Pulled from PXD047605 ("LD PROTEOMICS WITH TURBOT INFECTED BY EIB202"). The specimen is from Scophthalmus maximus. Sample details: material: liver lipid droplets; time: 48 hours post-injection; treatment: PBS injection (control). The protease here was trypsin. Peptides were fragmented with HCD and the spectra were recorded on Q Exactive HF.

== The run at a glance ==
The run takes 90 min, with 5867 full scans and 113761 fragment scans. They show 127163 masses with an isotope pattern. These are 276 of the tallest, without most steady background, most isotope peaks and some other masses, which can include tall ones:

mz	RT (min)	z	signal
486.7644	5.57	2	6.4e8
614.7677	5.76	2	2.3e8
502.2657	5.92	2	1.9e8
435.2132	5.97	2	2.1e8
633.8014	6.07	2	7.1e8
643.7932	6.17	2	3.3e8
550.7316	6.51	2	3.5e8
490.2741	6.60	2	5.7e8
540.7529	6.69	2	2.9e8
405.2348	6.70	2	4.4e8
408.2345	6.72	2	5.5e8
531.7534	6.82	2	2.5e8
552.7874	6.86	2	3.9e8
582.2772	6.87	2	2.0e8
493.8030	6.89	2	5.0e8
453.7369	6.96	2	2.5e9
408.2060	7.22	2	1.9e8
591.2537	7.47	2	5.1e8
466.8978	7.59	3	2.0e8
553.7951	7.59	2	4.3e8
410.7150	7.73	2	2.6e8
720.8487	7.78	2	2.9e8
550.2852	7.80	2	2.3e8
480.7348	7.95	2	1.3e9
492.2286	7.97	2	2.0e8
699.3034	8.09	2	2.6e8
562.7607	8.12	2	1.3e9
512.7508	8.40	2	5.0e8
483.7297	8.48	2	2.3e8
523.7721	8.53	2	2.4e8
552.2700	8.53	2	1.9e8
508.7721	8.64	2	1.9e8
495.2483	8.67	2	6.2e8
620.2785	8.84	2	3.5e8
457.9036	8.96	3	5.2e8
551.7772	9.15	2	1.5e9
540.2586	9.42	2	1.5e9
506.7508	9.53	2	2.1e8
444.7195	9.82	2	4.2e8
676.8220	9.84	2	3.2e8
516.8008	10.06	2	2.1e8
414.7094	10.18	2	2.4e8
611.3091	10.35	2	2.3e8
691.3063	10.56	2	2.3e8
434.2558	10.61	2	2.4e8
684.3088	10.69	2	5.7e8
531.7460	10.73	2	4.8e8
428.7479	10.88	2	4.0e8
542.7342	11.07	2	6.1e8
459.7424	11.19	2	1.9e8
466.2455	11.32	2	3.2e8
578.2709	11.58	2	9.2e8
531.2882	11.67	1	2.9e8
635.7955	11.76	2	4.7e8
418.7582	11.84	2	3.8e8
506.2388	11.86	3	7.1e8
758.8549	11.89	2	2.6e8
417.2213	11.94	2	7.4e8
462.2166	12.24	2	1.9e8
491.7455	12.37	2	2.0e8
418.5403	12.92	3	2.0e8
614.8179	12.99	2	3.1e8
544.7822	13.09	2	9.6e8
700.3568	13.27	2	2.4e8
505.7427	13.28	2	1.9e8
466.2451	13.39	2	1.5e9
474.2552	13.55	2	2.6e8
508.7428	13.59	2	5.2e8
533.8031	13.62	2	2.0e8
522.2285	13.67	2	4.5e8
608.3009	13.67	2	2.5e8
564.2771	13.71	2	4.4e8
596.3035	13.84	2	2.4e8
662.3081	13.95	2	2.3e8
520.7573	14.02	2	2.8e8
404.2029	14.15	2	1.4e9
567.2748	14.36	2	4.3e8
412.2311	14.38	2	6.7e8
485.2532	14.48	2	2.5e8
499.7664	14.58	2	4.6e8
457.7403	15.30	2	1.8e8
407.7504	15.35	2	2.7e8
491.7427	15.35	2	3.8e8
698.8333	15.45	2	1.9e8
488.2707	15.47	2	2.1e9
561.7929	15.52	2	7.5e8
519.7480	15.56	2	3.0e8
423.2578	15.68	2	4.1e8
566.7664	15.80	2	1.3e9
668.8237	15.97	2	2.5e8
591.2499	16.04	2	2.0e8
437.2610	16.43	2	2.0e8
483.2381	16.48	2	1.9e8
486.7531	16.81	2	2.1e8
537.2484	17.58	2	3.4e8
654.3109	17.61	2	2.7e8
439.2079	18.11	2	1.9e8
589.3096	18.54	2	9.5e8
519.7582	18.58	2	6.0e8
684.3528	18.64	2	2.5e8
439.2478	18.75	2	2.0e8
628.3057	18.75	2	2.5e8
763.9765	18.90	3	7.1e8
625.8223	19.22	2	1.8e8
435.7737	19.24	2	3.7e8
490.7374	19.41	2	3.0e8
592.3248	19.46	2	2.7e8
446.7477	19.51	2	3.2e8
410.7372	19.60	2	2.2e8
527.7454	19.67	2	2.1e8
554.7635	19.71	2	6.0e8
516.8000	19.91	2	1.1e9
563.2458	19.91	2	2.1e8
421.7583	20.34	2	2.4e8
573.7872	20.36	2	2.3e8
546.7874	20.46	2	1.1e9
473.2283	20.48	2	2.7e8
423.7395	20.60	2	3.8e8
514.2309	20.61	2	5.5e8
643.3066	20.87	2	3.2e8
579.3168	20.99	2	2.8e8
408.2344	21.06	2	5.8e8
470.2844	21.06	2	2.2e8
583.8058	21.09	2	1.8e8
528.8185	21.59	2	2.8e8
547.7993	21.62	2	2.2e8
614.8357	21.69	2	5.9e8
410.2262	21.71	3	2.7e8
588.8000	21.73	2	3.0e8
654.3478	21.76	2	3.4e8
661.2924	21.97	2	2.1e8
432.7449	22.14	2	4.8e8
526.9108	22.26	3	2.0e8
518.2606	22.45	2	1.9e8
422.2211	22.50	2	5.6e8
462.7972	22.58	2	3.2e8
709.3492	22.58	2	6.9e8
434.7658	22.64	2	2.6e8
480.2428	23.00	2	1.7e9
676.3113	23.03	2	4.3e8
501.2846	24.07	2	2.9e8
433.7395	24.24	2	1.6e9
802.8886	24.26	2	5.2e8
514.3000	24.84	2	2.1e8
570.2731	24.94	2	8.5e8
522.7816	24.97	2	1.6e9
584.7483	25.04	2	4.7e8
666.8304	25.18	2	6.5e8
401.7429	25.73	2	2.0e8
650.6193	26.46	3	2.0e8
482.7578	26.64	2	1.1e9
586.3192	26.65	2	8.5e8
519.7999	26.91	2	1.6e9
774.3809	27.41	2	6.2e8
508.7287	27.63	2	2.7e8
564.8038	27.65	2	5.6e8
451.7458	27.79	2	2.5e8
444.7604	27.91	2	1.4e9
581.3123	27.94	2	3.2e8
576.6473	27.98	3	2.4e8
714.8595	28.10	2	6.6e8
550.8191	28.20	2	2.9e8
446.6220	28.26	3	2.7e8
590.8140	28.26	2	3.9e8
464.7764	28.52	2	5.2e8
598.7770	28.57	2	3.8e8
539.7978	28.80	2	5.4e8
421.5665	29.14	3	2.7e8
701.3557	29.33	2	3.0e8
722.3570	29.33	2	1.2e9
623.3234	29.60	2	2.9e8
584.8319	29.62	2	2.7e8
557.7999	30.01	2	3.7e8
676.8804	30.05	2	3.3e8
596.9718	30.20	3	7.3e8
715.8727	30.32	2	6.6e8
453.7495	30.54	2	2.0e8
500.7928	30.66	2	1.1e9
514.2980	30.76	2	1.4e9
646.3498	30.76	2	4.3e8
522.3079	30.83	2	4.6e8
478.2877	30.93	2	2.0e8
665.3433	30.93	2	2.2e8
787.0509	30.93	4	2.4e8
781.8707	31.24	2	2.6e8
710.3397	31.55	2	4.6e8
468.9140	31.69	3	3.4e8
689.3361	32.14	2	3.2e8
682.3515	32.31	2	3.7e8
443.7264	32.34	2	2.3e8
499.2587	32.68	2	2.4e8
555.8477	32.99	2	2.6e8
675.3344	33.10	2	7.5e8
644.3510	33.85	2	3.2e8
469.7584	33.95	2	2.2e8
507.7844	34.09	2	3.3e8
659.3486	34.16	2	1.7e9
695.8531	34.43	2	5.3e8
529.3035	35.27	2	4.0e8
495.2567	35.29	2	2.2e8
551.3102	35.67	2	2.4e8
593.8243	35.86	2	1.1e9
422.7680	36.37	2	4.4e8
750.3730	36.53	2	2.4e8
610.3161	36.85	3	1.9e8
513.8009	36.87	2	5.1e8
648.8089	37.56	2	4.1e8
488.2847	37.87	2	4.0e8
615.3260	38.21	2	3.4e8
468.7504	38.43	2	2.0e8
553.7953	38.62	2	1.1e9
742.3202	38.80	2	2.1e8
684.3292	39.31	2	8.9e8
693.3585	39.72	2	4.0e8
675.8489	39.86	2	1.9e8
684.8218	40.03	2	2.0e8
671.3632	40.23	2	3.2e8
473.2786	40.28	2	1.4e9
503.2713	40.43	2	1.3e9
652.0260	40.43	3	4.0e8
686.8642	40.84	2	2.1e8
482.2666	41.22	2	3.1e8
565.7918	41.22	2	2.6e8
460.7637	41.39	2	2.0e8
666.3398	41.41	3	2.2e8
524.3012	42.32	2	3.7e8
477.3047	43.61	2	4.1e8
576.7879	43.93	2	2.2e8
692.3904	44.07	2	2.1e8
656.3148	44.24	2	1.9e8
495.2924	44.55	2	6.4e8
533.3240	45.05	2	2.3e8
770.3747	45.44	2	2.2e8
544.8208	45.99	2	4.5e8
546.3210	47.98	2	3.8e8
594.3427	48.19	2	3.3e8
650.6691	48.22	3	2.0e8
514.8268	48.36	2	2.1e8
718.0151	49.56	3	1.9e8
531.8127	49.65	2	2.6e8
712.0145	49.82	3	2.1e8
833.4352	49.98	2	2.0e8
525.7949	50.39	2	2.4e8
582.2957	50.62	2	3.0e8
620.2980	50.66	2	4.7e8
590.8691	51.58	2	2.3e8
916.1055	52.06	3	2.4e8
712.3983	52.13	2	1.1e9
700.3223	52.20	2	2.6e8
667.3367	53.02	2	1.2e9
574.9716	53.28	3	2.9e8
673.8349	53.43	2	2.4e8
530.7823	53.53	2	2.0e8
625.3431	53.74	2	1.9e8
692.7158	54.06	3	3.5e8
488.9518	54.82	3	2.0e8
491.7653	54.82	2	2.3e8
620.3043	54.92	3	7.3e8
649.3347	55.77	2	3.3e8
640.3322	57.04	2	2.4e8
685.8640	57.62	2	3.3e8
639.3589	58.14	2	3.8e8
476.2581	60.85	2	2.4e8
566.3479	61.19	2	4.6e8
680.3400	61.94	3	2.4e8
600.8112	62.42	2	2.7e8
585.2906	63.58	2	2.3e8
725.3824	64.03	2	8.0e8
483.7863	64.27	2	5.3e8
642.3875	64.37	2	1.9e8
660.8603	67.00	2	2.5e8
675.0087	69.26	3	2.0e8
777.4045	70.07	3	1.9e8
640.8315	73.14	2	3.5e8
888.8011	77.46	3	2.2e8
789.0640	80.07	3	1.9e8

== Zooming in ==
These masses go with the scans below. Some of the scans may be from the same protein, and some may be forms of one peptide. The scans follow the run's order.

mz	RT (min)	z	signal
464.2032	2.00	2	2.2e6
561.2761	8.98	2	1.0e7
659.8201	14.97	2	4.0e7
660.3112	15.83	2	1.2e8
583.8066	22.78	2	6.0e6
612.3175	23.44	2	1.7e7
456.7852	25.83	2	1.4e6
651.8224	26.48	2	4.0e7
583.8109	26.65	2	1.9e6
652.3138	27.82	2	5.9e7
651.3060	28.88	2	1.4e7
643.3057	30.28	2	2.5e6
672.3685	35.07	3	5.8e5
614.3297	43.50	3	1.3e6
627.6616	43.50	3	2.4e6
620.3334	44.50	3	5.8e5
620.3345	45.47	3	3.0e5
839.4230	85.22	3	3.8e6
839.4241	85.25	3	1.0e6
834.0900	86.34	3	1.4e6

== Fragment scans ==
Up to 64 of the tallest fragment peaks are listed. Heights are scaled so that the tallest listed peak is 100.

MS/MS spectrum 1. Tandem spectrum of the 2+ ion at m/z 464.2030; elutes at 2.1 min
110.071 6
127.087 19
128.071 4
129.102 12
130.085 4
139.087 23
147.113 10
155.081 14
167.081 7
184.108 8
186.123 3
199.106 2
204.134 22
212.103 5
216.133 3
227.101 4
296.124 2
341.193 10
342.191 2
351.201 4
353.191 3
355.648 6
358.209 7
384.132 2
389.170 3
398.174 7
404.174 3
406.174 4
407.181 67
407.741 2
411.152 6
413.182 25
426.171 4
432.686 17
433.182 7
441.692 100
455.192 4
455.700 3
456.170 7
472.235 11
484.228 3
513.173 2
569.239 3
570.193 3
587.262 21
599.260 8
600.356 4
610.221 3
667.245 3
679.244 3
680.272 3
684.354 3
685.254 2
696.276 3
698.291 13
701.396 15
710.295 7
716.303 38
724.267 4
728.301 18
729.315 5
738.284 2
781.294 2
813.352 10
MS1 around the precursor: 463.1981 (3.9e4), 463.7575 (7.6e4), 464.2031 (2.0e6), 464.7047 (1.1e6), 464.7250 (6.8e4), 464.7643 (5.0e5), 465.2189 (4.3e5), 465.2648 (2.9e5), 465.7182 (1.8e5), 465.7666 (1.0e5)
Hits:
1. [Carbamidomethyl]-GPEDMHGK 85%
2. anything else 15%
Peak identities: 110.07: immonium H | 129.10: y1-H2O | 130.09: y1-NH3 | 147.11: y1 | 184.11: a2 | 186.12: y2-H2O | 199.11: int PE-CO | 204.13: y2 | 212.10: b2 | 227.10: int PE | 341.19: y3 | 384.13: int DMH | 398.17: y7-H2O^2+ | 407.18: y7^2+ | 455.19: precursor-H2O^2+ | 456.17: b4 | 472.24: y4 | 513.17: int EDMH | 587.26: y5 | 696.28: a6 | 698.29: y6-H2O | 716.30: y6 | 724.27: b6 | 781.29: b7 | 813.35: y7

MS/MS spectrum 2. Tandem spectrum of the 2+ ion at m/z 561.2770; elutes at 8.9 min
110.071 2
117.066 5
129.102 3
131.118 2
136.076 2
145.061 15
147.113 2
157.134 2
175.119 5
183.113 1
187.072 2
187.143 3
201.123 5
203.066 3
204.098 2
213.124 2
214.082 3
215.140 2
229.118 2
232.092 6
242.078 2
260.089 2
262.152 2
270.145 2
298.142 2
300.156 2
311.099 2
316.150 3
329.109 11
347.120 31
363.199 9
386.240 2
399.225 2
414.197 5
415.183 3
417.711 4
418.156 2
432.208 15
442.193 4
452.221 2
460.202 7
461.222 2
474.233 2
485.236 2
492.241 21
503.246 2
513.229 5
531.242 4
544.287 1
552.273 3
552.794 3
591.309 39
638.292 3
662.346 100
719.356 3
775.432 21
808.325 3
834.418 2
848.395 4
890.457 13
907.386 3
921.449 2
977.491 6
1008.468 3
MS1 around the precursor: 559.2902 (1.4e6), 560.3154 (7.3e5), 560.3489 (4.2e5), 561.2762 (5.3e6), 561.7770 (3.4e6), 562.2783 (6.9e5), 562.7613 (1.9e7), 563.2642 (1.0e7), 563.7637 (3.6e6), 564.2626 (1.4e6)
Hits:
1. SGSDIAVETSR 99%
Peak identities: 117.07: a2 | 145.06: b2 | 175.12: y1 | 201.12: int DI-CO | 203.07: int SD | 204.10: a3 | 214.08: b3-H2O | 229.12: int DI | 232.09: b3 | 242.08: int GSD-H2O | 260.09: int GSD | 262.15: y2 | 298.14: int SDI-H2O | 300.16: int DIA | 316.15: int SDI | 329.11: b4-H2O | 347.12: b4 | 363.20: y3 | 399.23: int DIAV | 432.21: a5 | 442.19: b5-H2O | 460.20: b5 | 474.23: y4-H2O | 492.24: y4 | 503.25: a6 | 513.23: b6-H2O | 531.24: b6 | 552.27: precursor-H2O^2+ | 591.31: y5 | 662.35: y6 | 775.43: y7 | 890.46: y8 | 977.49: y9

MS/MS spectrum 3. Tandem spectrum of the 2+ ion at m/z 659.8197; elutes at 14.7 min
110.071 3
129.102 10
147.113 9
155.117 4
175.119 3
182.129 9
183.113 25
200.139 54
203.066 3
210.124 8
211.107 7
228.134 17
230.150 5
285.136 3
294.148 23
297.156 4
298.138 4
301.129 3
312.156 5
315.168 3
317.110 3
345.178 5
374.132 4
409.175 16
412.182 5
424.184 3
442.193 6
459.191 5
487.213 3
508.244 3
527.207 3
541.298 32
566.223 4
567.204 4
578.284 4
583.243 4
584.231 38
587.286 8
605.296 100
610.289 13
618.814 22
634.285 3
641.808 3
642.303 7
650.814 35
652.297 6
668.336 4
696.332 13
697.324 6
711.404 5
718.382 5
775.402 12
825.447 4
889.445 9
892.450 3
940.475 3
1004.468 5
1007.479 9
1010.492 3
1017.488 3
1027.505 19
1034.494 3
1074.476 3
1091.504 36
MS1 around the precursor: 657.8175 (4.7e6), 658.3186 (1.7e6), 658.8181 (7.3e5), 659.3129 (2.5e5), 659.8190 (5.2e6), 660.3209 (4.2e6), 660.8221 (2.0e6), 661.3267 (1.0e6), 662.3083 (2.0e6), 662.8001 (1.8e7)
Hits:
1. QVSDNGLPVDM[Oxidation]K 99%
Peak identities: 129.10: y1-H2O | 147.11: y1 | 200.14: a2 | 203.07: int SD | 210.12: b2-H2O | 211.11: b2-NH3 | 228.13: b2 | 230.15: y2-CH4SO | 294.15: y2 | 297.16: b3-H2O | 298.14: b3-NH3 | 312.16: int PVD | 315.17: b3 | 317.11: int SDN | 345.18: y3-CH4SO | 374.13: int SDNG | 409.18: y3 | 412.18: b4-H2O | 459.19: int PVDM[Oxidation] | 508.24: y4 | 527.21: b5-NH3 | 541.30: y5-CH4SO | 583.24: b6-H2O | 584.23: b6-NH3 | 587.29: y5-H2O | 605.30: y5 | 650.81: precursor-H2O^2+ | 696.33: b7-H2O | 711.40: y7-CH4SO | 718.38: y6 | 775.40: y7 | 825.45: y8-CH4SO | 889.45: y8 | 892.45: b9-H2O | 940.48: y9-CH4SO | 1004.47: y9 | 1007.48: b10-H2O | 1027.51: y10-CH4SO | 1074.48: y10-NH3 | 1091.50: y10

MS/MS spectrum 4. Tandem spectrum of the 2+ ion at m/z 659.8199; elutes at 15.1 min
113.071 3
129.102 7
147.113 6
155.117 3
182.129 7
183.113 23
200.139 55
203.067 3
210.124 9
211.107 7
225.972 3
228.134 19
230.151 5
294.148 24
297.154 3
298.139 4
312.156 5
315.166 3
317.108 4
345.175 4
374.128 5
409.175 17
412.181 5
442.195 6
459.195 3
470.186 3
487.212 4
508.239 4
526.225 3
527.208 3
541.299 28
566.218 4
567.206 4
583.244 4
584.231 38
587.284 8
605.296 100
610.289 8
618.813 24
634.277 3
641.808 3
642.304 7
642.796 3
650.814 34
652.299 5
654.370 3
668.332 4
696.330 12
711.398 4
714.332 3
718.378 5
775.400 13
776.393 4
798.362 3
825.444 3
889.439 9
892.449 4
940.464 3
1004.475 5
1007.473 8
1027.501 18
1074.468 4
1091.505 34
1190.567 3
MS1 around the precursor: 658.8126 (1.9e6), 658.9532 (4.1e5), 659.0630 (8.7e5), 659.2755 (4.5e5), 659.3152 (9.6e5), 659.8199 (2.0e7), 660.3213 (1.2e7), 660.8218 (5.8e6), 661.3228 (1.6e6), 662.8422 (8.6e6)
Same precursor as scan 3 and at about the same time. Shared peaks include that scan's y3, y4, y5, y6, y7, y8, y9 and y10.
Hits:
1. QVSDNGLPVDM[Oxidation]K 99%
Peak identities: 129.10: y1-H2O | 147.11: y1 | 200.14: a2 | 203.07: int SD | 210.12: b2-H2O | 211.11: b2-NH3 | 228.13: b2 | 230.15: y2-CH4SO | 294.15: y2 | 297.15: b3-H2O | 298.14: b3-NH3 | 312.16: int PVD | 315.17: b3 | 317.11: int SDN | 345.18: y3-CH4SO | 374.13: int SDNG | 409.18: y3 | 412.18: b4-H2O | 508.24: y4 | 526.23: b5-H2O | 527.21: b5-NH3 | 541.30: y5-CH4SO | 583.24: b6-H2O | 584.23: b6-NH3 | 587.28: y5-H2O | 605.30: y5 | 650.81: precursor-H2O^2+ | 696.33: b7-H2O | 711.40: y7-CH4SO | 714.33: b7 | 718.38: y6 | 775.40: y7 | 825.44: y8-CH4SO | 889.44: y8 | 892.45: b9-H2O | 1004.48: y9 | 1007.47: b10-H2O | 1027.50: y10-CH4SO | 1074.47: y10-NH3 | 1091.51: y10 | 1190.57: y11

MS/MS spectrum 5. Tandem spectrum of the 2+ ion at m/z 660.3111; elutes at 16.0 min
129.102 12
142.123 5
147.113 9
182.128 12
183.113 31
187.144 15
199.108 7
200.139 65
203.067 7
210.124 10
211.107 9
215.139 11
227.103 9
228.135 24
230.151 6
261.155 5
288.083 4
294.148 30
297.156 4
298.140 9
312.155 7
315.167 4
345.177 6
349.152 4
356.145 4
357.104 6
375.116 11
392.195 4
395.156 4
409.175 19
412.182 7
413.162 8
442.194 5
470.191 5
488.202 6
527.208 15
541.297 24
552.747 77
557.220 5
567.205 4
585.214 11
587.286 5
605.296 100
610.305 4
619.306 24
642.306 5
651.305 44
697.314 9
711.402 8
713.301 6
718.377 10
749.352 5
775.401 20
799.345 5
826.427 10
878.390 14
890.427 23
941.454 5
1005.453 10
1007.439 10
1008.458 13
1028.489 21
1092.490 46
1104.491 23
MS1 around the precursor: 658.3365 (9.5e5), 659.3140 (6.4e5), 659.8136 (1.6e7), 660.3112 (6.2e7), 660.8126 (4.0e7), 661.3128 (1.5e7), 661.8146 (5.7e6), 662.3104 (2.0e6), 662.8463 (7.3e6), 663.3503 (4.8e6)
Compared with scan 4, the neutral mass is about 0.98 Da heavier. Shared peaks include that scan's b2, b3, y1, y2, y3, y5, y6 and y7. Shifted by that mass: scan 4's y8 to 890.43, y9 to 1005.45, y10 to 1092.49.
Hits:
1. QVSDN[Deamidated]GLPVDM[Oxidation]K 99%
Peak identities: 129.10: y1-H2O | 147.11: y1 | 200.14: a2 | 203.07: int SD | 210.12: b2-H2O | 211.11: b2-NH3 | 228.14: b2 | 230.15: y2-CH4SO | 288.08: int DN[Deamidated]G | 294.15: y2 | 297.16: b3-H2O | 298.14: b3-NH3 | 312.16: int PVD | 315.17: b3 | 345.18: y3-CH4SO | 375.12: int SDN[Deamidated]G | 409.18: y3 | 412.18: b4-H2O | 413.16: b4-NH3 | 527.21: b5-H2O | 541.30: y5-CH4SO | 585.21: b6-NH3 | 587.29: y5-H2O | 605.30: y5 | 651.31: precursor-H2O^2+ | 697.31: b7-H2O | 711.40: y7-CH4SO | 718.38: y6 | 775.40: y7 | 826.43: y8-CH4SO | 890.43: y8 | 941.45: y9-CH4SO | 1005.45: y9 | 1008.46: b10-H2O | 1028.49: y10-CH4SO | 1092.49: y10

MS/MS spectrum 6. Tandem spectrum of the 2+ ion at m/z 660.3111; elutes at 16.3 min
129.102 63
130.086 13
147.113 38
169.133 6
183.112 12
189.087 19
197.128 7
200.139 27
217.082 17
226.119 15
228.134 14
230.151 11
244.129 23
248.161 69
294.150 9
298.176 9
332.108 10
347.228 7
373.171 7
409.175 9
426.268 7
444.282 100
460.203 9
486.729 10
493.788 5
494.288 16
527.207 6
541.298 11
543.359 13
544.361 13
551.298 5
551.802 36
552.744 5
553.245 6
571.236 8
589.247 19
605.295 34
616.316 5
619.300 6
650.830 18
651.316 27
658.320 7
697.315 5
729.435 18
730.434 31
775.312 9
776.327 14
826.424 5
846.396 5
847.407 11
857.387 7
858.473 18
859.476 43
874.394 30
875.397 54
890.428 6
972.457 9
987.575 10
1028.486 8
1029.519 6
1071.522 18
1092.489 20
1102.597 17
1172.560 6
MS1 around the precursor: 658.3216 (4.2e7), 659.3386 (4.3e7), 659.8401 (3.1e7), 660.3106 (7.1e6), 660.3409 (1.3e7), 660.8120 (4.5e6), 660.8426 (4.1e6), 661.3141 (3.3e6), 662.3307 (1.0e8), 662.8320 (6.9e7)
Same precursor as scan 5 and at about the same time. The peaks in common include that scan's b2, y1, y2, y3, y5, y8 and y10.
Hits:
1. QVSDN[Deamidated]GLPVDM[Oxidation]K 95%
Peak identities: 129.10: y1-H2O | 130.09: y1-NH3 | 147.11: y1 | 200.14: a2 | 228.13: b2 | 230.15: y2-CH4SO | 294.15: y2 | 409.18: y3 | 527.21: b5-H2O | 541.30: y5-CH4SO | 605.30: y5 | 697.32: b7-H2O | 890.43: y8 | 1028.49: y10-CH4SO | 1092.49: y10

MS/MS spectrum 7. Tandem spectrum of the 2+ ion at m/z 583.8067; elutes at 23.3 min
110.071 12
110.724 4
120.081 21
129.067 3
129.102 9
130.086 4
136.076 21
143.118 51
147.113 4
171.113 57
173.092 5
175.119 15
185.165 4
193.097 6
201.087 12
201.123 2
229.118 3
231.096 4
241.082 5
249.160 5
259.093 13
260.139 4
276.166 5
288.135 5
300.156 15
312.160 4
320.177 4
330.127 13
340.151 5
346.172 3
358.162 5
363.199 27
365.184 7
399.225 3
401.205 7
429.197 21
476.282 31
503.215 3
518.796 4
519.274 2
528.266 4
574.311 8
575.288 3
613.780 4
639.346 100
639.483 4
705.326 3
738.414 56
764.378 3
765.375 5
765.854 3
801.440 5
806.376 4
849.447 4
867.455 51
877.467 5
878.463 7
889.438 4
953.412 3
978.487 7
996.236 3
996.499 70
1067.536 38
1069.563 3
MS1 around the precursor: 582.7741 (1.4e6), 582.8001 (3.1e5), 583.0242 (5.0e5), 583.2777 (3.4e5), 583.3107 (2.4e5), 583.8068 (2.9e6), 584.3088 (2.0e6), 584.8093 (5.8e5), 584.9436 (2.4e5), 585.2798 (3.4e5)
Hits:
1. VAEEVYLSTR 99%
Peak identities: 136.08: immonium Y | 143.12: a2 | 171.11: b2 | 173.09: int AE-CO | 175.12: y1 | 201.09: int AE | 201.12: int LS | 229.12: int EV | 231.10: int EE-CO | 241.08: int EE-H2O | 259.09: int EE | 276.17: y2 | 300.16: b3 | 320.18: y5^2+ | 330.13: int AEE | 340.15: int EEV-H2O | 346.17: y3-NH3 | 358.16: int EEV | 363.20: y3 | 401.21: a4 | 429.20: b4 | 476.28: y4 | 528.27: b5 | 575.29: precursor-NH3^2+ | 639.35: y5 | 738.41: y6 | 849.45: y7-H2O | 867.46: y7 | 978.49: y8-H2O | 996.50: y8 | 1067.54: y9

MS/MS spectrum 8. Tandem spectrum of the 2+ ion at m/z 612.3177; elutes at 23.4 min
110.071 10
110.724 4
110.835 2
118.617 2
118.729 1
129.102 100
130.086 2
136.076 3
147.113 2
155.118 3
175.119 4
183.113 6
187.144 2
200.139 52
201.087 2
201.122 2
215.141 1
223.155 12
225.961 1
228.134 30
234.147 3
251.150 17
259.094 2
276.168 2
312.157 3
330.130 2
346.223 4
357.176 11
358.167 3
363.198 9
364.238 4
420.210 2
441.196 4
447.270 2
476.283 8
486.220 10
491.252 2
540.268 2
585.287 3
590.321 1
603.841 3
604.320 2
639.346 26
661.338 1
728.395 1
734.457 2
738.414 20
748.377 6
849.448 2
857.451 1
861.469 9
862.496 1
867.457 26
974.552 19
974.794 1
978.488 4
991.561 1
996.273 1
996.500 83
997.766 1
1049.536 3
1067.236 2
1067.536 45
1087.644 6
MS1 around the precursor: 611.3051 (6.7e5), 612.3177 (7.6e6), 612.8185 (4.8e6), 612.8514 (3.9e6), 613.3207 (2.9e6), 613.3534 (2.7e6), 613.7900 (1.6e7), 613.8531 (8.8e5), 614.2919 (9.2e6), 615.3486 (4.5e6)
Against scan 7, the neutral mass is about 57.02 Da heavier. Shared peaks include that scan's y2, y3, y4, y5, y6, y7, y8 and y9. Moved by the same mass: that scan's b2 to 228.13, b3 to 357.18, b4 to 486.22, b5 to 585.29.
Hits:
1. [Carbamidomethyl]-VAEEVYLSTR 85%
2. anything else 15%
Peak identities: 129.10: a1 | 136.08: immonium Y | 175.12: y1 | 183.11: int LS-H2O | 200.14: a2 | 201.09: int AE | 201.12: int LS | 228.13: b2 | 259.09: int EE | 276.17: y2 | 330.13: int AEE | 357.18: b3 | 363.20: y3 | 476.28: y4 | 486.22: b4 | 585.29: b5 | 639.35: y5 | 738.41: y6 | 849.45: y7-H2O | 867.46: y7 | 978.49: y8-H2O | 996.50: y8 | 1067.54: y9

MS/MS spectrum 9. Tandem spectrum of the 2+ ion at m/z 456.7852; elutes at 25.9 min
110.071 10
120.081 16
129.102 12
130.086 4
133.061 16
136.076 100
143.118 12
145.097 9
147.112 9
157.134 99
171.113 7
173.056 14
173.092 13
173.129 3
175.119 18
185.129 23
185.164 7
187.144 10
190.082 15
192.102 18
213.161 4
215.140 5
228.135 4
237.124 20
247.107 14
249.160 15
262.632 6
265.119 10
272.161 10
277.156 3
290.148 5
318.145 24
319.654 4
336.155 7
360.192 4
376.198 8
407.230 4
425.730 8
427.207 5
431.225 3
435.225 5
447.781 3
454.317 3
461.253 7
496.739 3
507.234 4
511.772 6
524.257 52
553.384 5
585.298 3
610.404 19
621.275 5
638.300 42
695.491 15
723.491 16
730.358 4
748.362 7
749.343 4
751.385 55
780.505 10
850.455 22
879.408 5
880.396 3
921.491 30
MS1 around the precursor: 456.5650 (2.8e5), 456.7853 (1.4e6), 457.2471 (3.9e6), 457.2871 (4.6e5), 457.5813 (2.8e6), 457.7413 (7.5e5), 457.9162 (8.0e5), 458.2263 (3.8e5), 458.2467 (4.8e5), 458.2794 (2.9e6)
Hits:
1. RVVVVGIGN 65%
2. anything else 35%
Peak identities: 133.06: y1 | 173.06: y2-NH3 | 190.08: y2 | 360.19: y4 | 447.78: precursor-H2O^2+ | 454.32: b4 | 553.38: b5 | 610.40: b6 | 695.49: a7 | 723.49: b7 | 780.51: b8

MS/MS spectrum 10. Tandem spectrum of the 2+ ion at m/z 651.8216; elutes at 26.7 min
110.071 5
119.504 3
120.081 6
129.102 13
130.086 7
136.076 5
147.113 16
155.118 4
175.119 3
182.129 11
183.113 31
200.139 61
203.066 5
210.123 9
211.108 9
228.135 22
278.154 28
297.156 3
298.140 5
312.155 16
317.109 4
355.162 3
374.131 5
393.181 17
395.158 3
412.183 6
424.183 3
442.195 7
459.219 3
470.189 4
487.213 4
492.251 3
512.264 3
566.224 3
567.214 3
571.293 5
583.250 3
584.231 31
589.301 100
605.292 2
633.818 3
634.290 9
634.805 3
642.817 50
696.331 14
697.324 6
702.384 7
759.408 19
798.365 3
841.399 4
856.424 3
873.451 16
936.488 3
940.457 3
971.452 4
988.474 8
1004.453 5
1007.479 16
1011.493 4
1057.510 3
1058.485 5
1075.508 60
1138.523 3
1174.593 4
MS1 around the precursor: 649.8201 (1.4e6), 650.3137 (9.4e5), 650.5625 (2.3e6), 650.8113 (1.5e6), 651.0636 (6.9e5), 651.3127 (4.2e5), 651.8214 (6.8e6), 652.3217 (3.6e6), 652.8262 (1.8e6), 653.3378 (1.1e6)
Relative to scan 3, this peptide measures about 16.00 Da lighter. The peaks in common include that scan's b2 and y1. Moved by the same mass: scan 3's y2 to 278.15, y3 to 393.18, y4 to 492.25, y5 to 589.30, y6 to 702.38.
Hits:
1. QVSDNGLPVDMK 99%
Peak identities: 129.10: y1-H2O | 130.09: y1-NH3 | 147.11: y1 | 200.14: a2 | 203.07: int SD | 210.12: b2-H2O | 211.11: b2-NH3 | 228.14: b2 | 278.15: y2 | 297.16: b3-H2O | 298.14: b3-NH3 | 312.16: int PVD | 317.11: int SDN | 374.13: int SDNG | 393.18: y3 | 412.18: b4-H2O | 492.25: y4 | 571.29: y5-H2O | 583.25: b6-H2O | 584.23: b6-NH3 | 589.30: y5 | 642.82: precursor-H2O^2+ | 696.33: b7-H2O | 702.38: y6 | 759.41: y7 | 856.42: y8-NH3 | 873.45: y8 | 971.45: y9-NH3 | 988.47: y9 | 1007.48: b10-H2O | 1058.49: y10-NH3 | 1075.51: y10 | 1138.52: b11-H2O

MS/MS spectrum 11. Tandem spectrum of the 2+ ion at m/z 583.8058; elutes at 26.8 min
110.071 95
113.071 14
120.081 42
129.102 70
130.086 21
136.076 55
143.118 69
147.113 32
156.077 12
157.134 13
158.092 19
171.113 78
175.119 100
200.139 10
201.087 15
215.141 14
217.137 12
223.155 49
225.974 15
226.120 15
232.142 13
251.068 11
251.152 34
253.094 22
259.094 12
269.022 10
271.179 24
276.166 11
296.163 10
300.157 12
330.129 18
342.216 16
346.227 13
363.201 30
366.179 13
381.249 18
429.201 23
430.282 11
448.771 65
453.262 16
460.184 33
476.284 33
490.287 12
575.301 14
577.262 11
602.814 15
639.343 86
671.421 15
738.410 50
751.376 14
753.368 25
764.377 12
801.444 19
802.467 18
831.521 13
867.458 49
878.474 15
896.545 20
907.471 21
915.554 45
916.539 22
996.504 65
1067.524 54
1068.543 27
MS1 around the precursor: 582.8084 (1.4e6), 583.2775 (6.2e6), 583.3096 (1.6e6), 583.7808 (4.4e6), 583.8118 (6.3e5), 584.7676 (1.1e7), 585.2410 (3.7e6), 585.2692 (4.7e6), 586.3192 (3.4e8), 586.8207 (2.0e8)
Same precursor as scan 7, but 4 min later. Shared peaks include scan 7's y2, y3, y4, y5, y6, y7, y8 and y9.
Hits:
1. VAEEVYLSTR 99%
Peak identities: 136.08: immonium Y | 143.12: a2 | 158.09: y1-NH3 | 171.11: b2 | 175.12: y1 | 201.09: int AE | 259.09: int EE | 276.17: y2 | 300.16: b3 | 330.13: int AEE | 363.20: y3 | 429.20: b4 | 476.28: y4 | 575.30: precursor-NH3^2+ | 639.34: y5 | 738.41: y6 | 867.46: y7 | 996.50: y8 | 1067.52: y9

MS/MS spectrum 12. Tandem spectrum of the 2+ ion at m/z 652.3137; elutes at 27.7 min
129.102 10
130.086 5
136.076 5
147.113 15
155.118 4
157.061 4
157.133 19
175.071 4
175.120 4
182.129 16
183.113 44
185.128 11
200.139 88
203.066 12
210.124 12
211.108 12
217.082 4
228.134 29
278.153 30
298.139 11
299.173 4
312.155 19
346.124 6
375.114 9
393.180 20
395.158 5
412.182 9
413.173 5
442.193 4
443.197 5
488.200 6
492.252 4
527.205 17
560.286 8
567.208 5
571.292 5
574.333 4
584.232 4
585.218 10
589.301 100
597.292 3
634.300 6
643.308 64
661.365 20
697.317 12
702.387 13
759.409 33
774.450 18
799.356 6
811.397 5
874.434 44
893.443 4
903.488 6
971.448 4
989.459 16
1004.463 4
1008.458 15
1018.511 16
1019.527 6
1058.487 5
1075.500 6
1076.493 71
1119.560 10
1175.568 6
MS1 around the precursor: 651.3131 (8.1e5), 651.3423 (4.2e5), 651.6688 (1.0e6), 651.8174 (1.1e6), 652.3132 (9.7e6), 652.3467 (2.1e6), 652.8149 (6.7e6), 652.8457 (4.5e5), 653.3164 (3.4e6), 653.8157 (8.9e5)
Compared with scan 10, the neutral mass is about 0.98 Da heavier. Shared peaks include that scan's b2, y1, y2, y3, y4, y5, y6 and y7. Shifted by that mass: scan 10's y8 to 874.43, y9 to 989.46, y10 to 1076.49.
Hits:
1. QVSDN[Deamidated]GLPVDMK 99%
Peak identities: 129.10: y1-H2O | 130.09: y1-NH3 | 147.11: y1 | 175.07: int SD-CO | 200.14: a2 | 203.07: int SD | 210.12: b2-H2O | 211.11: b2-NH3 | 228.13: b2 | 278.15: y2 | 298.14: b3-NH3 | 312.16: int PVD | 375.11: int SDN[Deamidated]G | 393.18: y3 | 412.18: b4-H2O | 443.20: int PVDM | 492.25: y4 | 527.21: b5-H2O | 571.29: y5-H2O | 584.23: b6-H2O | 585.22: b6-NH3 | 589.30: y5 | 643.31: precursor-H2O^2+ | 697.32: b7-H2O | 702.39: y6 | 759.41: y7 | 874.43: y8 | 893.44: b9-H2O | 971.45: y9-H2O | 989.46: y9 | 1008.46: b10-H2O | 1058.49: y10-H2O | 1076.49: y10 | 1175.57: y11

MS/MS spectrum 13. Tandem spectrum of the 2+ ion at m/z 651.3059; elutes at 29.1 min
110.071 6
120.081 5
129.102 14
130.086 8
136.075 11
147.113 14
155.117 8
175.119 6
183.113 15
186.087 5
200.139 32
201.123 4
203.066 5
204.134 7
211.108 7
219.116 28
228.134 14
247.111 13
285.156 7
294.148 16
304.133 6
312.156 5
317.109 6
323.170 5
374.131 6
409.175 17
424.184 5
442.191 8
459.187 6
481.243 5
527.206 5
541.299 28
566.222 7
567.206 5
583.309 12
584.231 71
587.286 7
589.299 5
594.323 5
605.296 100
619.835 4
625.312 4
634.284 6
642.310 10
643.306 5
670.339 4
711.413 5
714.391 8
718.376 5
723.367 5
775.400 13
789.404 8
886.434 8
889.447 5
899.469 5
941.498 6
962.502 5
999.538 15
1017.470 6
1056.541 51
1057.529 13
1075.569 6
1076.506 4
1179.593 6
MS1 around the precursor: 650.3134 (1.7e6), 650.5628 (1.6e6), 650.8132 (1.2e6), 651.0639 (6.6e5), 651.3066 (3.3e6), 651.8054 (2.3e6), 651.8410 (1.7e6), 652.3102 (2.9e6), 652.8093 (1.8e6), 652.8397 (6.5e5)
Relative to scan 3, this peptide measures about 17.03 Da lighter. Shared peaks include that scan's y1, y2, y3, y5, y6, y7 and y8. Shifted by that mass: scan 3's b2 to 211.11.
Hits:
1. [Gln->pyro-Glu]-QVSDNGLPVDM[Oxidation]K 99%
Peak identities: 129.10: y1-H2O | 130.09: y1-NH3 | 147.11: y1 | 183.11: a2 | 203.07: int SD | 211.11: b2 | 285.16: int NGL | 294.15: y2 | 312.16: int PVD | 317.11: int SDN | 374.13: int SDNG | 409.18: y3 | 459.19: int PVDM[Oxidation] | 527.21: b5 | 541.30: y5-CH4SO | 566.22: b6-H2O | 567.21: b6-NH3 | 584.23: b6 | 587.29: y5-H2O | 605.30: y5 | 718.38: y6 | 775.40: y7 | 889.45: y8

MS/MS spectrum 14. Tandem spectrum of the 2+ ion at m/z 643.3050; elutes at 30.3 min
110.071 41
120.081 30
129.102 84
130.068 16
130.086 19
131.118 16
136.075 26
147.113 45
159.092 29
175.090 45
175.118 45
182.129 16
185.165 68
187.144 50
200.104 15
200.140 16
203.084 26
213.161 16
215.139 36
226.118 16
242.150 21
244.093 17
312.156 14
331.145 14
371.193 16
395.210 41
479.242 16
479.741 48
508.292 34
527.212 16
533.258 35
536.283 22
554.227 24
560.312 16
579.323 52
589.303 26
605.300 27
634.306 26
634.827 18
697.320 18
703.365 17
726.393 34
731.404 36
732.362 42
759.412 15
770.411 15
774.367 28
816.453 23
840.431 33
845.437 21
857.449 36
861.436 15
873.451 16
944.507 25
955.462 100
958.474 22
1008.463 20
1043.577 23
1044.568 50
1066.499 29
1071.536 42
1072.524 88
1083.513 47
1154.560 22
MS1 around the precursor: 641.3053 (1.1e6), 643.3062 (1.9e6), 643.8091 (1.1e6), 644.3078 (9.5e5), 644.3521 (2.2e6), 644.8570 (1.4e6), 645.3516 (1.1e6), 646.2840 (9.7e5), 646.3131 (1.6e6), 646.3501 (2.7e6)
Compared with scan 13, the neutral mass is about 16.00 Da lighter. Recurring here: that scan's b5 and y1. Moved by the same mass: scan 13's y5 to 589.30, y7 to 759.41, y8 to 873.45.
Hits:
1. [Gln->pyro-Glu]-QVSDNGLPVDMK 90%
Peak identities: 129.10: y1-H2O | 130.09: y1-NH3 | 147.11: y1 | 527.21: b5 | 589.30: y5 | 634.31: precursor-H2O^2+ | 697.32: b7 | 759.41: y7 | 873.45: y8 | 1008.46: b10

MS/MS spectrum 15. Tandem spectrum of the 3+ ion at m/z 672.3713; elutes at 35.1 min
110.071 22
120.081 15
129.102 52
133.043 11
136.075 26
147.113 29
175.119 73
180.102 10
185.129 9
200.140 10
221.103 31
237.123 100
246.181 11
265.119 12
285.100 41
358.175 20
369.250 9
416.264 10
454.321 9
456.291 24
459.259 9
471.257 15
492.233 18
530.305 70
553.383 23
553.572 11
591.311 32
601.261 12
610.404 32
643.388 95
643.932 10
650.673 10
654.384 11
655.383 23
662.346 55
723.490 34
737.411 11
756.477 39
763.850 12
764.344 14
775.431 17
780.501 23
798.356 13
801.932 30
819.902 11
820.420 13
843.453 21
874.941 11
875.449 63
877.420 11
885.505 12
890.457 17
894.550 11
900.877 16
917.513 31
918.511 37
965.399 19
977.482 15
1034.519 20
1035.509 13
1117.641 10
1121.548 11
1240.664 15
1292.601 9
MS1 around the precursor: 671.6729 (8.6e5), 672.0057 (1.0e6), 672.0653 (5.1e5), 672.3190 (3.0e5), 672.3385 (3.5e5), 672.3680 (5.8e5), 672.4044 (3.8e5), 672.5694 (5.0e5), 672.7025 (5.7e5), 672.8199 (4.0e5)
Compared with scan 2, this peptide measures about 893.55 Da heavier. Shared peaks include that scan's y1, y4, y5, y6, y7, y8 and y9. Moved by the same mass: that scan's b4 to 1240.66 (b13 here).
Hits:
1. RVVVVGIGNSGSDIAVETSR 99%
Peak identities: 120.08: b2-NH3^2+ | 175.12: y1 | 369.25: int VVGI | 454.32: b4 | 492.23: y4 | 553.38: b5 | 591.31: y5 | 610.40: b6 | 662.35: y6 | 723.49: b7 | 775.43: y7 | 780.50: b8 | 890.46: y8 | 894.55: b9 | 977.48: y9 | 1034.52: y10 | 1121.55: y11 | 1240.66: b13 | 1292.60: y13
Apparently also in the isolation window: M[Oxidation]HPDLSPHLHTDEC[Carbamidomethyl]NELINQLR, charge 4, m/z 672.07; its peaks: 285.10: b2 | 416.26: y3 | 530.31: y4 | 643.39: y5 | 756.48: y6

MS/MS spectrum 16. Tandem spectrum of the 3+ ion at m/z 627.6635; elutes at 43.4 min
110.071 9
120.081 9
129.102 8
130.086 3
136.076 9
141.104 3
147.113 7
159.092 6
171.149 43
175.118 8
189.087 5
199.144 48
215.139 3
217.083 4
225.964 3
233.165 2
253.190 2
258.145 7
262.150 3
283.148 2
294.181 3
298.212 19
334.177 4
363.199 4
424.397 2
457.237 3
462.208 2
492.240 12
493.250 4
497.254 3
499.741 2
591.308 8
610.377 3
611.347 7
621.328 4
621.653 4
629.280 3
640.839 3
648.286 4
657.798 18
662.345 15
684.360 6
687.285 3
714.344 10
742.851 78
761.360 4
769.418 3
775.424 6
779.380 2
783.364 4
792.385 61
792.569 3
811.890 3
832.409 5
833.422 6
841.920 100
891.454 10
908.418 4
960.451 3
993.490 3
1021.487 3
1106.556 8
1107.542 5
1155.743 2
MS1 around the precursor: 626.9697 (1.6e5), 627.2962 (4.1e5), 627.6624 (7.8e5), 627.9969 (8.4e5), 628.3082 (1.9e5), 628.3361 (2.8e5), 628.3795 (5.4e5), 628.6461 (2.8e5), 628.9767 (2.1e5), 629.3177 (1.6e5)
Relative to scan 15, the neutral mass is about 134.12 Da lighter. Shared peaks include that scan's y1, y4, y5, y6 and y7. Shifted by that mass: that scan's b13 to 1106.56 (b12 here).
Hits:
1. VVVVGIGNSGSDIAVETSR + a sodium ion in place of a proton (+21.982 Da) (site open) 90%
Peak identities: 171.15: a2 | 175.12: y1 | 189.09: int TS | 199.14: b2 | 262.15: y2 | 298.21: b3 | 363.20: y3 | 492.24: y4 | 591.31: y5 | 621.65: precursor-H2O^3+ | 629.28: y12^2+ | 657.80: y13^2+ | 662.35: y6 | 714.34: y14^2+ | 742.85: y15^2+ | 775.42: y7 | 792.39: y16^2+ | 841.92: y17^2+ | 891.45: y18^2+ | 1106.56: b12

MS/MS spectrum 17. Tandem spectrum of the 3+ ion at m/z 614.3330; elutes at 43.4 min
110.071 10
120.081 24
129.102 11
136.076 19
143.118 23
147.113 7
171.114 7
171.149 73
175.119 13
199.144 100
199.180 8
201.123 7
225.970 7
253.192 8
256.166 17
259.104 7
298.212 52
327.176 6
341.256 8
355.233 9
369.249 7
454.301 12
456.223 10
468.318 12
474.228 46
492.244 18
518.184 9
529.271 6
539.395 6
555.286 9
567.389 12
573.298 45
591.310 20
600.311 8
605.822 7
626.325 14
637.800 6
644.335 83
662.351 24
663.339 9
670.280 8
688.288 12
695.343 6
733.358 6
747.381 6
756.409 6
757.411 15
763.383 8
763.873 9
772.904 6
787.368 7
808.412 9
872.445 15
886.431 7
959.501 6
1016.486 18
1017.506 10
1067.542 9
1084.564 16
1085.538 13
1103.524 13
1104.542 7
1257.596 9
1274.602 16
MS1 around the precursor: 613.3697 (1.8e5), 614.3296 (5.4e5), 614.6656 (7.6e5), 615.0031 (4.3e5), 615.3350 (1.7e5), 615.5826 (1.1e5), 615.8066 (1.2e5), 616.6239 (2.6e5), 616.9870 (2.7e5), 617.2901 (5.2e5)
Hits: unknown

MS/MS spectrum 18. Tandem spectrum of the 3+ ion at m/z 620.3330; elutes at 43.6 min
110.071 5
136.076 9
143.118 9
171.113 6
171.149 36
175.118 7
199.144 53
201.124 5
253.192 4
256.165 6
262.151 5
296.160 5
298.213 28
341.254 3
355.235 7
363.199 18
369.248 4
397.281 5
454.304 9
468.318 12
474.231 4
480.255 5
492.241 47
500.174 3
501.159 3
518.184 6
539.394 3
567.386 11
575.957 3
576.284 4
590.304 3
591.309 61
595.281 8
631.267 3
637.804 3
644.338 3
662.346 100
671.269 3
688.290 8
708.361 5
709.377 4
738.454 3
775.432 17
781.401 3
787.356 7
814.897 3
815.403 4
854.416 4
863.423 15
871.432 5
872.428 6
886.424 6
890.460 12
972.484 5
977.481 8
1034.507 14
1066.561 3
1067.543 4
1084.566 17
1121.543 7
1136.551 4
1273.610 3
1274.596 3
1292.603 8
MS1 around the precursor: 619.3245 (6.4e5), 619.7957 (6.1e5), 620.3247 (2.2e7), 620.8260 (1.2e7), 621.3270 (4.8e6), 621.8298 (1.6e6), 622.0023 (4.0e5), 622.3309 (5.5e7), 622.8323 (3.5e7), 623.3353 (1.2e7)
Relative to scan 16, the neutral mass is about 21.99 Da lighter. The peaks in common include that scan's b3, y1, y2, y3, y4, y5, y6 and y7. Moved by the same mass, divided by the ion's charge: that scan's b12 to 1084.57, y16^2+ to 781.40.
Hits:
1. VVVVGIGNSGSDIAVETSR 99%
Peak identities: 143.12: int GI-CO | 171.11: int GI | 171.15: a2 | 175.12: y1 | 199.14: b2 | 256.17: int VVG | 262.15: y2 | 296.16: y5^2+ | 298.21: b3 | 355.24: int VVVG | 363.20: y3 | 369.25: int VVGI | 397.28: b4 | 454.30: b5 | 474.23: y4-H2O | 492.24: y4 | 539.39: a6 | 567.39: b6 | 591.31: y5 | 637.80: y13-H2O^2+ | 644.34: y6-H2O | 662.35: y6 | 738.45: b8 | 775.43: y7 | 781.40: y16^2+ | 890.46: y8 | 977.48: y9 | 1034.51: y10 | 1066.56: b12-H2O | 1067.54: b12-NH3 | 1084.57: b12 | 1121.54: y11 | 1274.60: y13-H2O | 1292.60: y13

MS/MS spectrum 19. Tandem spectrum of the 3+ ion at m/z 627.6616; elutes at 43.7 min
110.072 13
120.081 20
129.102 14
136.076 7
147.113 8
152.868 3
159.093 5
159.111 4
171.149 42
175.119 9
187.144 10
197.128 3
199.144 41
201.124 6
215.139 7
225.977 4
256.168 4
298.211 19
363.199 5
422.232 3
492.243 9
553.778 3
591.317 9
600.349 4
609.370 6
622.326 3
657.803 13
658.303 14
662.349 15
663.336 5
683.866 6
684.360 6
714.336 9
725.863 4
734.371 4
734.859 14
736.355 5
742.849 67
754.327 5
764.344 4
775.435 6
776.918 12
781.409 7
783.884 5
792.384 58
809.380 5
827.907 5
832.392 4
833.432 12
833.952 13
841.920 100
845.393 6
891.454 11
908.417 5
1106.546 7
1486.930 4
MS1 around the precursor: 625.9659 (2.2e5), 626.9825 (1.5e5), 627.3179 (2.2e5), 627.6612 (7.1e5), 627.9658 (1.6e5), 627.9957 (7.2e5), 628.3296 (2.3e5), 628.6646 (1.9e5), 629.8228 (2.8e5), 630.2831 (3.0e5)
The same precursor as scan 16 and at about the same time. Recurring here: that scan's y6, y7, y13^2+, y14^2+, y15^2+, y16^2+, y17^2+ and y18^2+.
Hits:
1. VVVVGIGNSGSDIAVETSR and a sodium ion in place of a proton (+21.982 Da), position not fixed by the fragments 90%
Peak identities: 171.15: a2 | 175.12: y1 | 199.14: b2 | 256.17: int VVG | 298.21: b3 | 363.20: y3 | 492.24: y4 | 591.32: y5 | 657.80: y13^2+ | 658.30: y13^2+ 13C | 662.35: y6 | 714.34: y14^2+ | 742.85: y15^2+ | 775.44: y7 | 783.88: y16-NH3^2+ | 792.38: y16^2+ | 841.92: y17^2+ | 891.45: y18^2+ | 1106.55: b12

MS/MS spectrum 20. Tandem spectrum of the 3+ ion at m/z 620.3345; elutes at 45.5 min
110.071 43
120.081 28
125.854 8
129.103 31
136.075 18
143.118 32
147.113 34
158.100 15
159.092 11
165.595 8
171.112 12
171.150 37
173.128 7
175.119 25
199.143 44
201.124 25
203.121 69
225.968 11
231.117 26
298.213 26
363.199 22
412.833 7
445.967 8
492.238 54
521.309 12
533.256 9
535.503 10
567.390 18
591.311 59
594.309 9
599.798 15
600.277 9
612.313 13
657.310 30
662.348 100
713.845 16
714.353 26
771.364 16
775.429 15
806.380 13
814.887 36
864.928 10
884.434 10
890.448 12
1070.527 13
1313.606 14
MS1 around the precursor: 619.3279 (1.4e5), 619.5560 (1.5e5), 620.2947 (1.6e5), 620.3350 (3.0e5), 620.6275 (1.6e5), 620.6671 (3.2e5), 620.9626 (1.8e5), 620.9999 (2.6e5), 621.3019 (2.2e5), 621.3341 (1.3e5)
The same precursor as scan 18, but 2 min later. The peaks in common include that scan's b6, y1, y3, y4, y5, y6, y7 and y8.
Hits:
1. VVVVGIGNSGSDIAVETSR 99%
Peak identities: 171.15: a2 | 175.12: y1 | 199.14: b2 | 298.21: b3 | 363.20: y3 | 492.24: y4 | 567.39: b6 | 591.31: y5 | 662.35: y6 | 775.43: y7 | 890.45: y8

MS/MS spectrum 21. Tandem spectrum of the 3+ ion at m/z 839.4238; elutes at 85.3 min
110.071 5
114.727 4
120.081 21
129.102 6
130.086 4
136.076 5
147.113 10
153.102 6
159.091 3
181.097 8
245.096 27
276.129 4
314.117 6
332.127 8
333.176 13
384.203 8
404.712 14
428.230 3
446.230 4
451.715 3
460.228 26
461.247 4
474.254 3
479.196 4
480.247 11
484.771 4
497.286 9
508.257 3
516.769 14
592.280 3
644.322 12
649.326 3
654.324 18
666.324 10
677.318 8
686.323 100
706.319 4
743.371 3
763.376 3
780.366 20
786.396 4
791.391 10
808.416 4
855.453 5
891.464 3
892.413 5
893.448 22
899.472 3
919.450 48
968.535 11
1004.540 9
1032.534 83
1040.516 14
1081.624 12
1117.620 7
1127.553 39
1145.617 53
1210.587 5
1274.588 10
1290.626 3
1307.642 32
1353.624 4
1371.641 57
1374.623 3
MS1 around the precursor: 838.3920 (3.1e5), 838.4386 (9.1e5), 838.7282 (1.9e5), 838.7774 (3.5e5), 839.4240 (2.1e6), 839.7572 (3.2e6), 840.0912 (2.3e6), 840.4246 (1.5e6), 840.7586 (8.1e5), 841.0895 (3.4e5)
Hits:
1. FVHIM[Oxidation]FQLLPM[Oxidation]SFLNWFGEK 99%
Peak identities: 110.07: immonium H | 120.08: immonium F | 129.10: y1-H2O | 130.09: y1-NH3 | 147.11: y1 | 159.09: immonium W | 245.10: int PM[Oxidation] | 314.12: int PM[Oxidation]S-H2O | 332.13: int PM[Oxidation]S | 333.18: y3 | 384.20: b3 | 451.72: b7-NH3^2+ | 460.23: b7^2+ | 479.20: int PM[Oxidation]SF | 480.25: y4 | 497.29: b4 | 508.26: b8-NH3^2+ | 516.77: b8^2+ | 592.28: int PM[Oxidation]SFL | 644.32: b5 | 654.32: y11-CH4SO^2+ | 666.32: y5 | 677.32: y11-H2O^2+ | 686.32: y11^2+ | 706.32: int PM[Oxidation]SFLN | 780.37: y6 | 791.39: b6 | 855.45: b7-CH4SO | 893.45: y7 | 919.45: b7 | 968.54: b8-CH4SO | 1004.54: a8 | 1032.53: b8 | 1040.52: y8 | 1081.62: b9-CH4SO | 1117.62: a9 | 1127.55: y9 | 1145.62: b9 | 1210.59: y10-CH4SO | 1274.59: y10 | 1307.64: y11-CH4SO | 1353.62: y11-H2O | 1371.64: y11

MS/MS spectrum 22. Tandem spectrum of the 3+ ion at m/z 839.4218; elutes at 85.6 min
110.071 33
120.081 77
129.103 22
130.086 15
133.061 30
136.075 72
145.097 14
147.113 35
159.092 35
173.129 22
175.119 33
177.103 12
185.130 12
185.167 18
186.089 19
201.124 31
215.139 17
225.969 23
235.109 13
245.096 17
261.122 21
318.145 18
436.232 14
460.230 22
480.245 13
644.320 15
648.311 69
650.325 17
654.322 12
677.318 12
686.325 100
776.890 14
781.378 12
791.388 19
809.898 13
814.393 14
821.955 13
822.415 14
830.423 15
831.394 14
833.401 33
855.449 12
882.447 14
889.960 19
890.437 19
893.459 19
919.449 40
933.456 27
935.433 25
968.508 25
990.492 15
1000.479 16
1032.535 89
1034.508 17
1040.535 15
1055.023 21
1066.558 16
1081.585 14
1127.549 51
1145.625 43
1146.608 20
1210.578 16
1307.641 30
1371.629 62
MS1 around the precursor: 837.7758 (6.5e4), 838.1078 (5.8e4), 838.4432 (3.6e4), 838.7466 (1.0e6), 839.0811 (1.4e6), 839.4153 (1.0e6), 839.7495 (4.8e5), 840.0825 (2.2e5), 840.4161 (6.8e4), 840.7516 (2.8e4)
The same precursor as scan 21 and at about the same time. Shared peaks include scan 21's b9, y1, y4, y7, y8, y9, y11 and y11^2+.
Hits:
1. FVHIM[Oxidation]FQLLPM[Oxidation]SFLNWFGEK 99%
Peak identities: 110.07: immonium H | 120.08: immonium F | 129.10: y1-H2O | 130.09: y1-NH3 | 147.11: y1 | 159.09: immonium W | 235.11: int SF | 245.10: int PM[Oxidation] | 460.23: b7^2+ | 480.25: y4 | 644.32: b5 | 648.31: y5-H2O | 654.32: y11-CH4SO^2+ | 677.32: y11-H2O^2+ | 686.33: y11^2+ | 791.39: b6 | 855.45: b7-CH4SO | 893.46: y7 | 919.45: b7 | 1032.54: b8 | 1040.54: y8 | 1127.55: y9 | 1145.63: b9 | 1307.64: y11-CH4SO | 1371.63: y11

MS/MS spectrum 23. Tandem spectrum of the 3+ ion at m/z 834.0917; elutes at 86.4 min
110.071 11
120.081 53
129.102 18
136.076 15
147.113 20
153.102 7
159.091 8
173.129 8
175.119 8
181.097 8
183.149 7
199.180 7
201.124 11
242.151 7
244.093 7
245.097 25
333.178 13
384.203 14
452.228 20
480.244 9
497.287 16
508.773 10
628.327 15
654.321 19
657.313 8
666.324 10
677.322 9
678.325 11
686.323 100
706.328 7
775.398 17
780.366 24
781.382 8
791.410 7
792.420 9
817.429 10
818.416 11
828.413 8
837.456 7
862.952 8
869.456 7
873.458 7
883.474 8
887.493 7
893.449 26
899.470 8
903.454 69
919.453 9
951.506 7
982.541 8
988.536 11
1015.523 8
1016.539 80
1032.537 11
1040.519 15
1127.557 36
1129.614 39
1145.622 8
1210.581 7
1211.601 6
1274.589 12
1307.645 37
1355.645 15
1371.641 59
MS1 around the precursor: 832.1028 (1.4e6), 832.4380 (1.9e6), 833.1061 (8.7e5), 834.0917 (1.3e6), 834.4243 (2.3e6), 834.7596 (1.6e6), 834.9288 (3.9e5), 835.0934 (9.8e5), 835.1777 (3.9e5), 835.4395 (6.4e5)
Compared with scan 22, the neutral mass is about 15.99 Da lighter. The peaks in common include that scan's y1, y4, y7, y8, y9, y11 and y11^2+. Moved by the same mass, divided by the ion's charge: that scan's b5 to 628.33, b6 to 775.40, b7 to 903.45, b7^2+ to 452.23, b8 to 1016.54.
Hits:
1. FVHIMFQLLPM[Oxidation]SFLNWFGEK 99%
Peak identities: 110.07: immonium H | 120.08: immonium F | 129.10: y1-H2O | 147.11: y1 | 159.09: immonium W | 242.15: int QL | 245.10: int PM[Oxidation] | 333.18: y3 | 384.20: b3 | 452.23: b7^2+ | 480.24: y4 | 497.29: b4 | 508.77: b8^2+ | 628.33: b5 | 654.32: y11-CH4SO^2+ | 666.32: y5 | 677.32: y11-H2O^2+ | 686.32: y11^2+ | 775.40: b6 | 780.37: y6 | 828.41: precursor-NH3^3+ | 893.45: y7 | 903.45: b7 | 988.54: a8 | 1016.54: b8 | 1040.52: y8 | 1127.56: y9 | 1129.61: b9 | 1210.58: y10-CH4SO | 1274.59: y10 | 1307.65: y11-CH4SO | 1371.64: y11

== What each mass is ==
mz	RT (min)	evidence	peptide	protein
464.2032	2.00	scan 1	[Carbamidomethyl]-GPEDMHGK	Flavin-containing monooxygenase (A0A2U9C3Z0)
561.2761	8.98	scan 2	SGSDIAVETSR	Flavin-containing monooxygenase (A0A2U9C3Z0)
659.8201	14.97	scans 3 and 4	QVSDNGLPVDM[Oxidation]K	Flavin-containing monooxygenase (A0A2U9C3Z0)
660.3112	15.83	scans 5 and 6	QVSDN[Deamidated]GLPVDM[Oxidation]K	Flavin-containing monooxygenase (A0A2U9C3Z0)
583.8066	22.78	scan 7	VAEEVYLSTR	Flavin-containing monooxygenase (A0A2U9C3Z0)
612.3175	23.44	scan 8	[Carbamidomethyl]-VAEEVYLSTR	Flavin-containing monooxygenase (A0A2U9C3Z0)
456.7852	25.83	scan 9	RVVVVGIGN (uncertain)	Flavin-containing monooxygenase (A0A2U9C3Z0), if the peptide is right
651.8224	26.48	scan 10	QVSDNGLPVDMK	Flavin-containing monooxygenase (A0A2U9C3Z0)
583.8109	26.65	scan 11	VAEEVYLSTR	Flavin-containing monooxygenase (A0A2U9C3Z0)
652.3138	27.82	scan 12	QVSDN[Deamidated]GLPVDMK	Flavin-containing monooxygenase (A0A2U9C3Z0)
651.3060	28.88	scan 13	[Gln->pyro-Glu]-QVSDNGLPVDM[Oxidation]K	Flavin-containing monooxygenase (A0A2U9C3Z0)
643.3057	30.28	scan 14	[Gln->pyro-Glu]-QVSDNGLPVDMK	Flavin-containing monooxygenase (A0A2U9C3Z0)
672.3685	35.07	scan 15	RVVVVGIGNSGSDIAVETSR	Flavin-containing monooxygenase (A0A2U9C3Z0)
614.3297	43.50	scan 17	unassigned	-
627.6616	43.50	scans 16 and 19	VVVVGIGNSGSDIAVETSR plus a sodium ion in place of a proton (+21.982 Da), site not determined	Flavin-containing monooxygenase (A0A2U9C3Z0)
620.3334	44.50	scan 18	VVVVGIGNSGSDIAVETSR	Flavin-containing monooxygenase (A0A2U9C3Z0)
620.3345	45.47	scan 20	VVVVGIGNSGSDIAVETSR	Flavin-containing monooxygenase (A0A2U9C3Z0)
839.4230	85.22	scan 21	FVHIM[Oxidation]FQLLPM[Oxidation]SFLNWFGEK	Flavin-containing monooxygenase (A0A2U9C3Z0)
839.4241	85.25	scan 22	FVHIM[Oxidation]FQLLPM[Oxidation]SFLNWFGEK	Flavin-containing monooxygenase (A0A2U9C3Z0)
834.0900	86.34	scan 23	FVHIMFQLLPM[Oxidation]SFLNWFGEK	Flavin-containing monooxygenase (A0A2U9C3Z0)

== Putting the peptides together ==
- Scans 1, 2, 3, 4, 5, 6, 7, 8, 10, 11, 12, 13, 14, 15, 16, 18, 19, 20, 21, 22 and 23: 7 peptides of Flavin-containing monooxygenase (SMAX5B_017607, A0A2U9C3Z0). These scans cover residues 466-503, 511-522 and 527-546 of its 840 residues. Scan 9 may belong here too.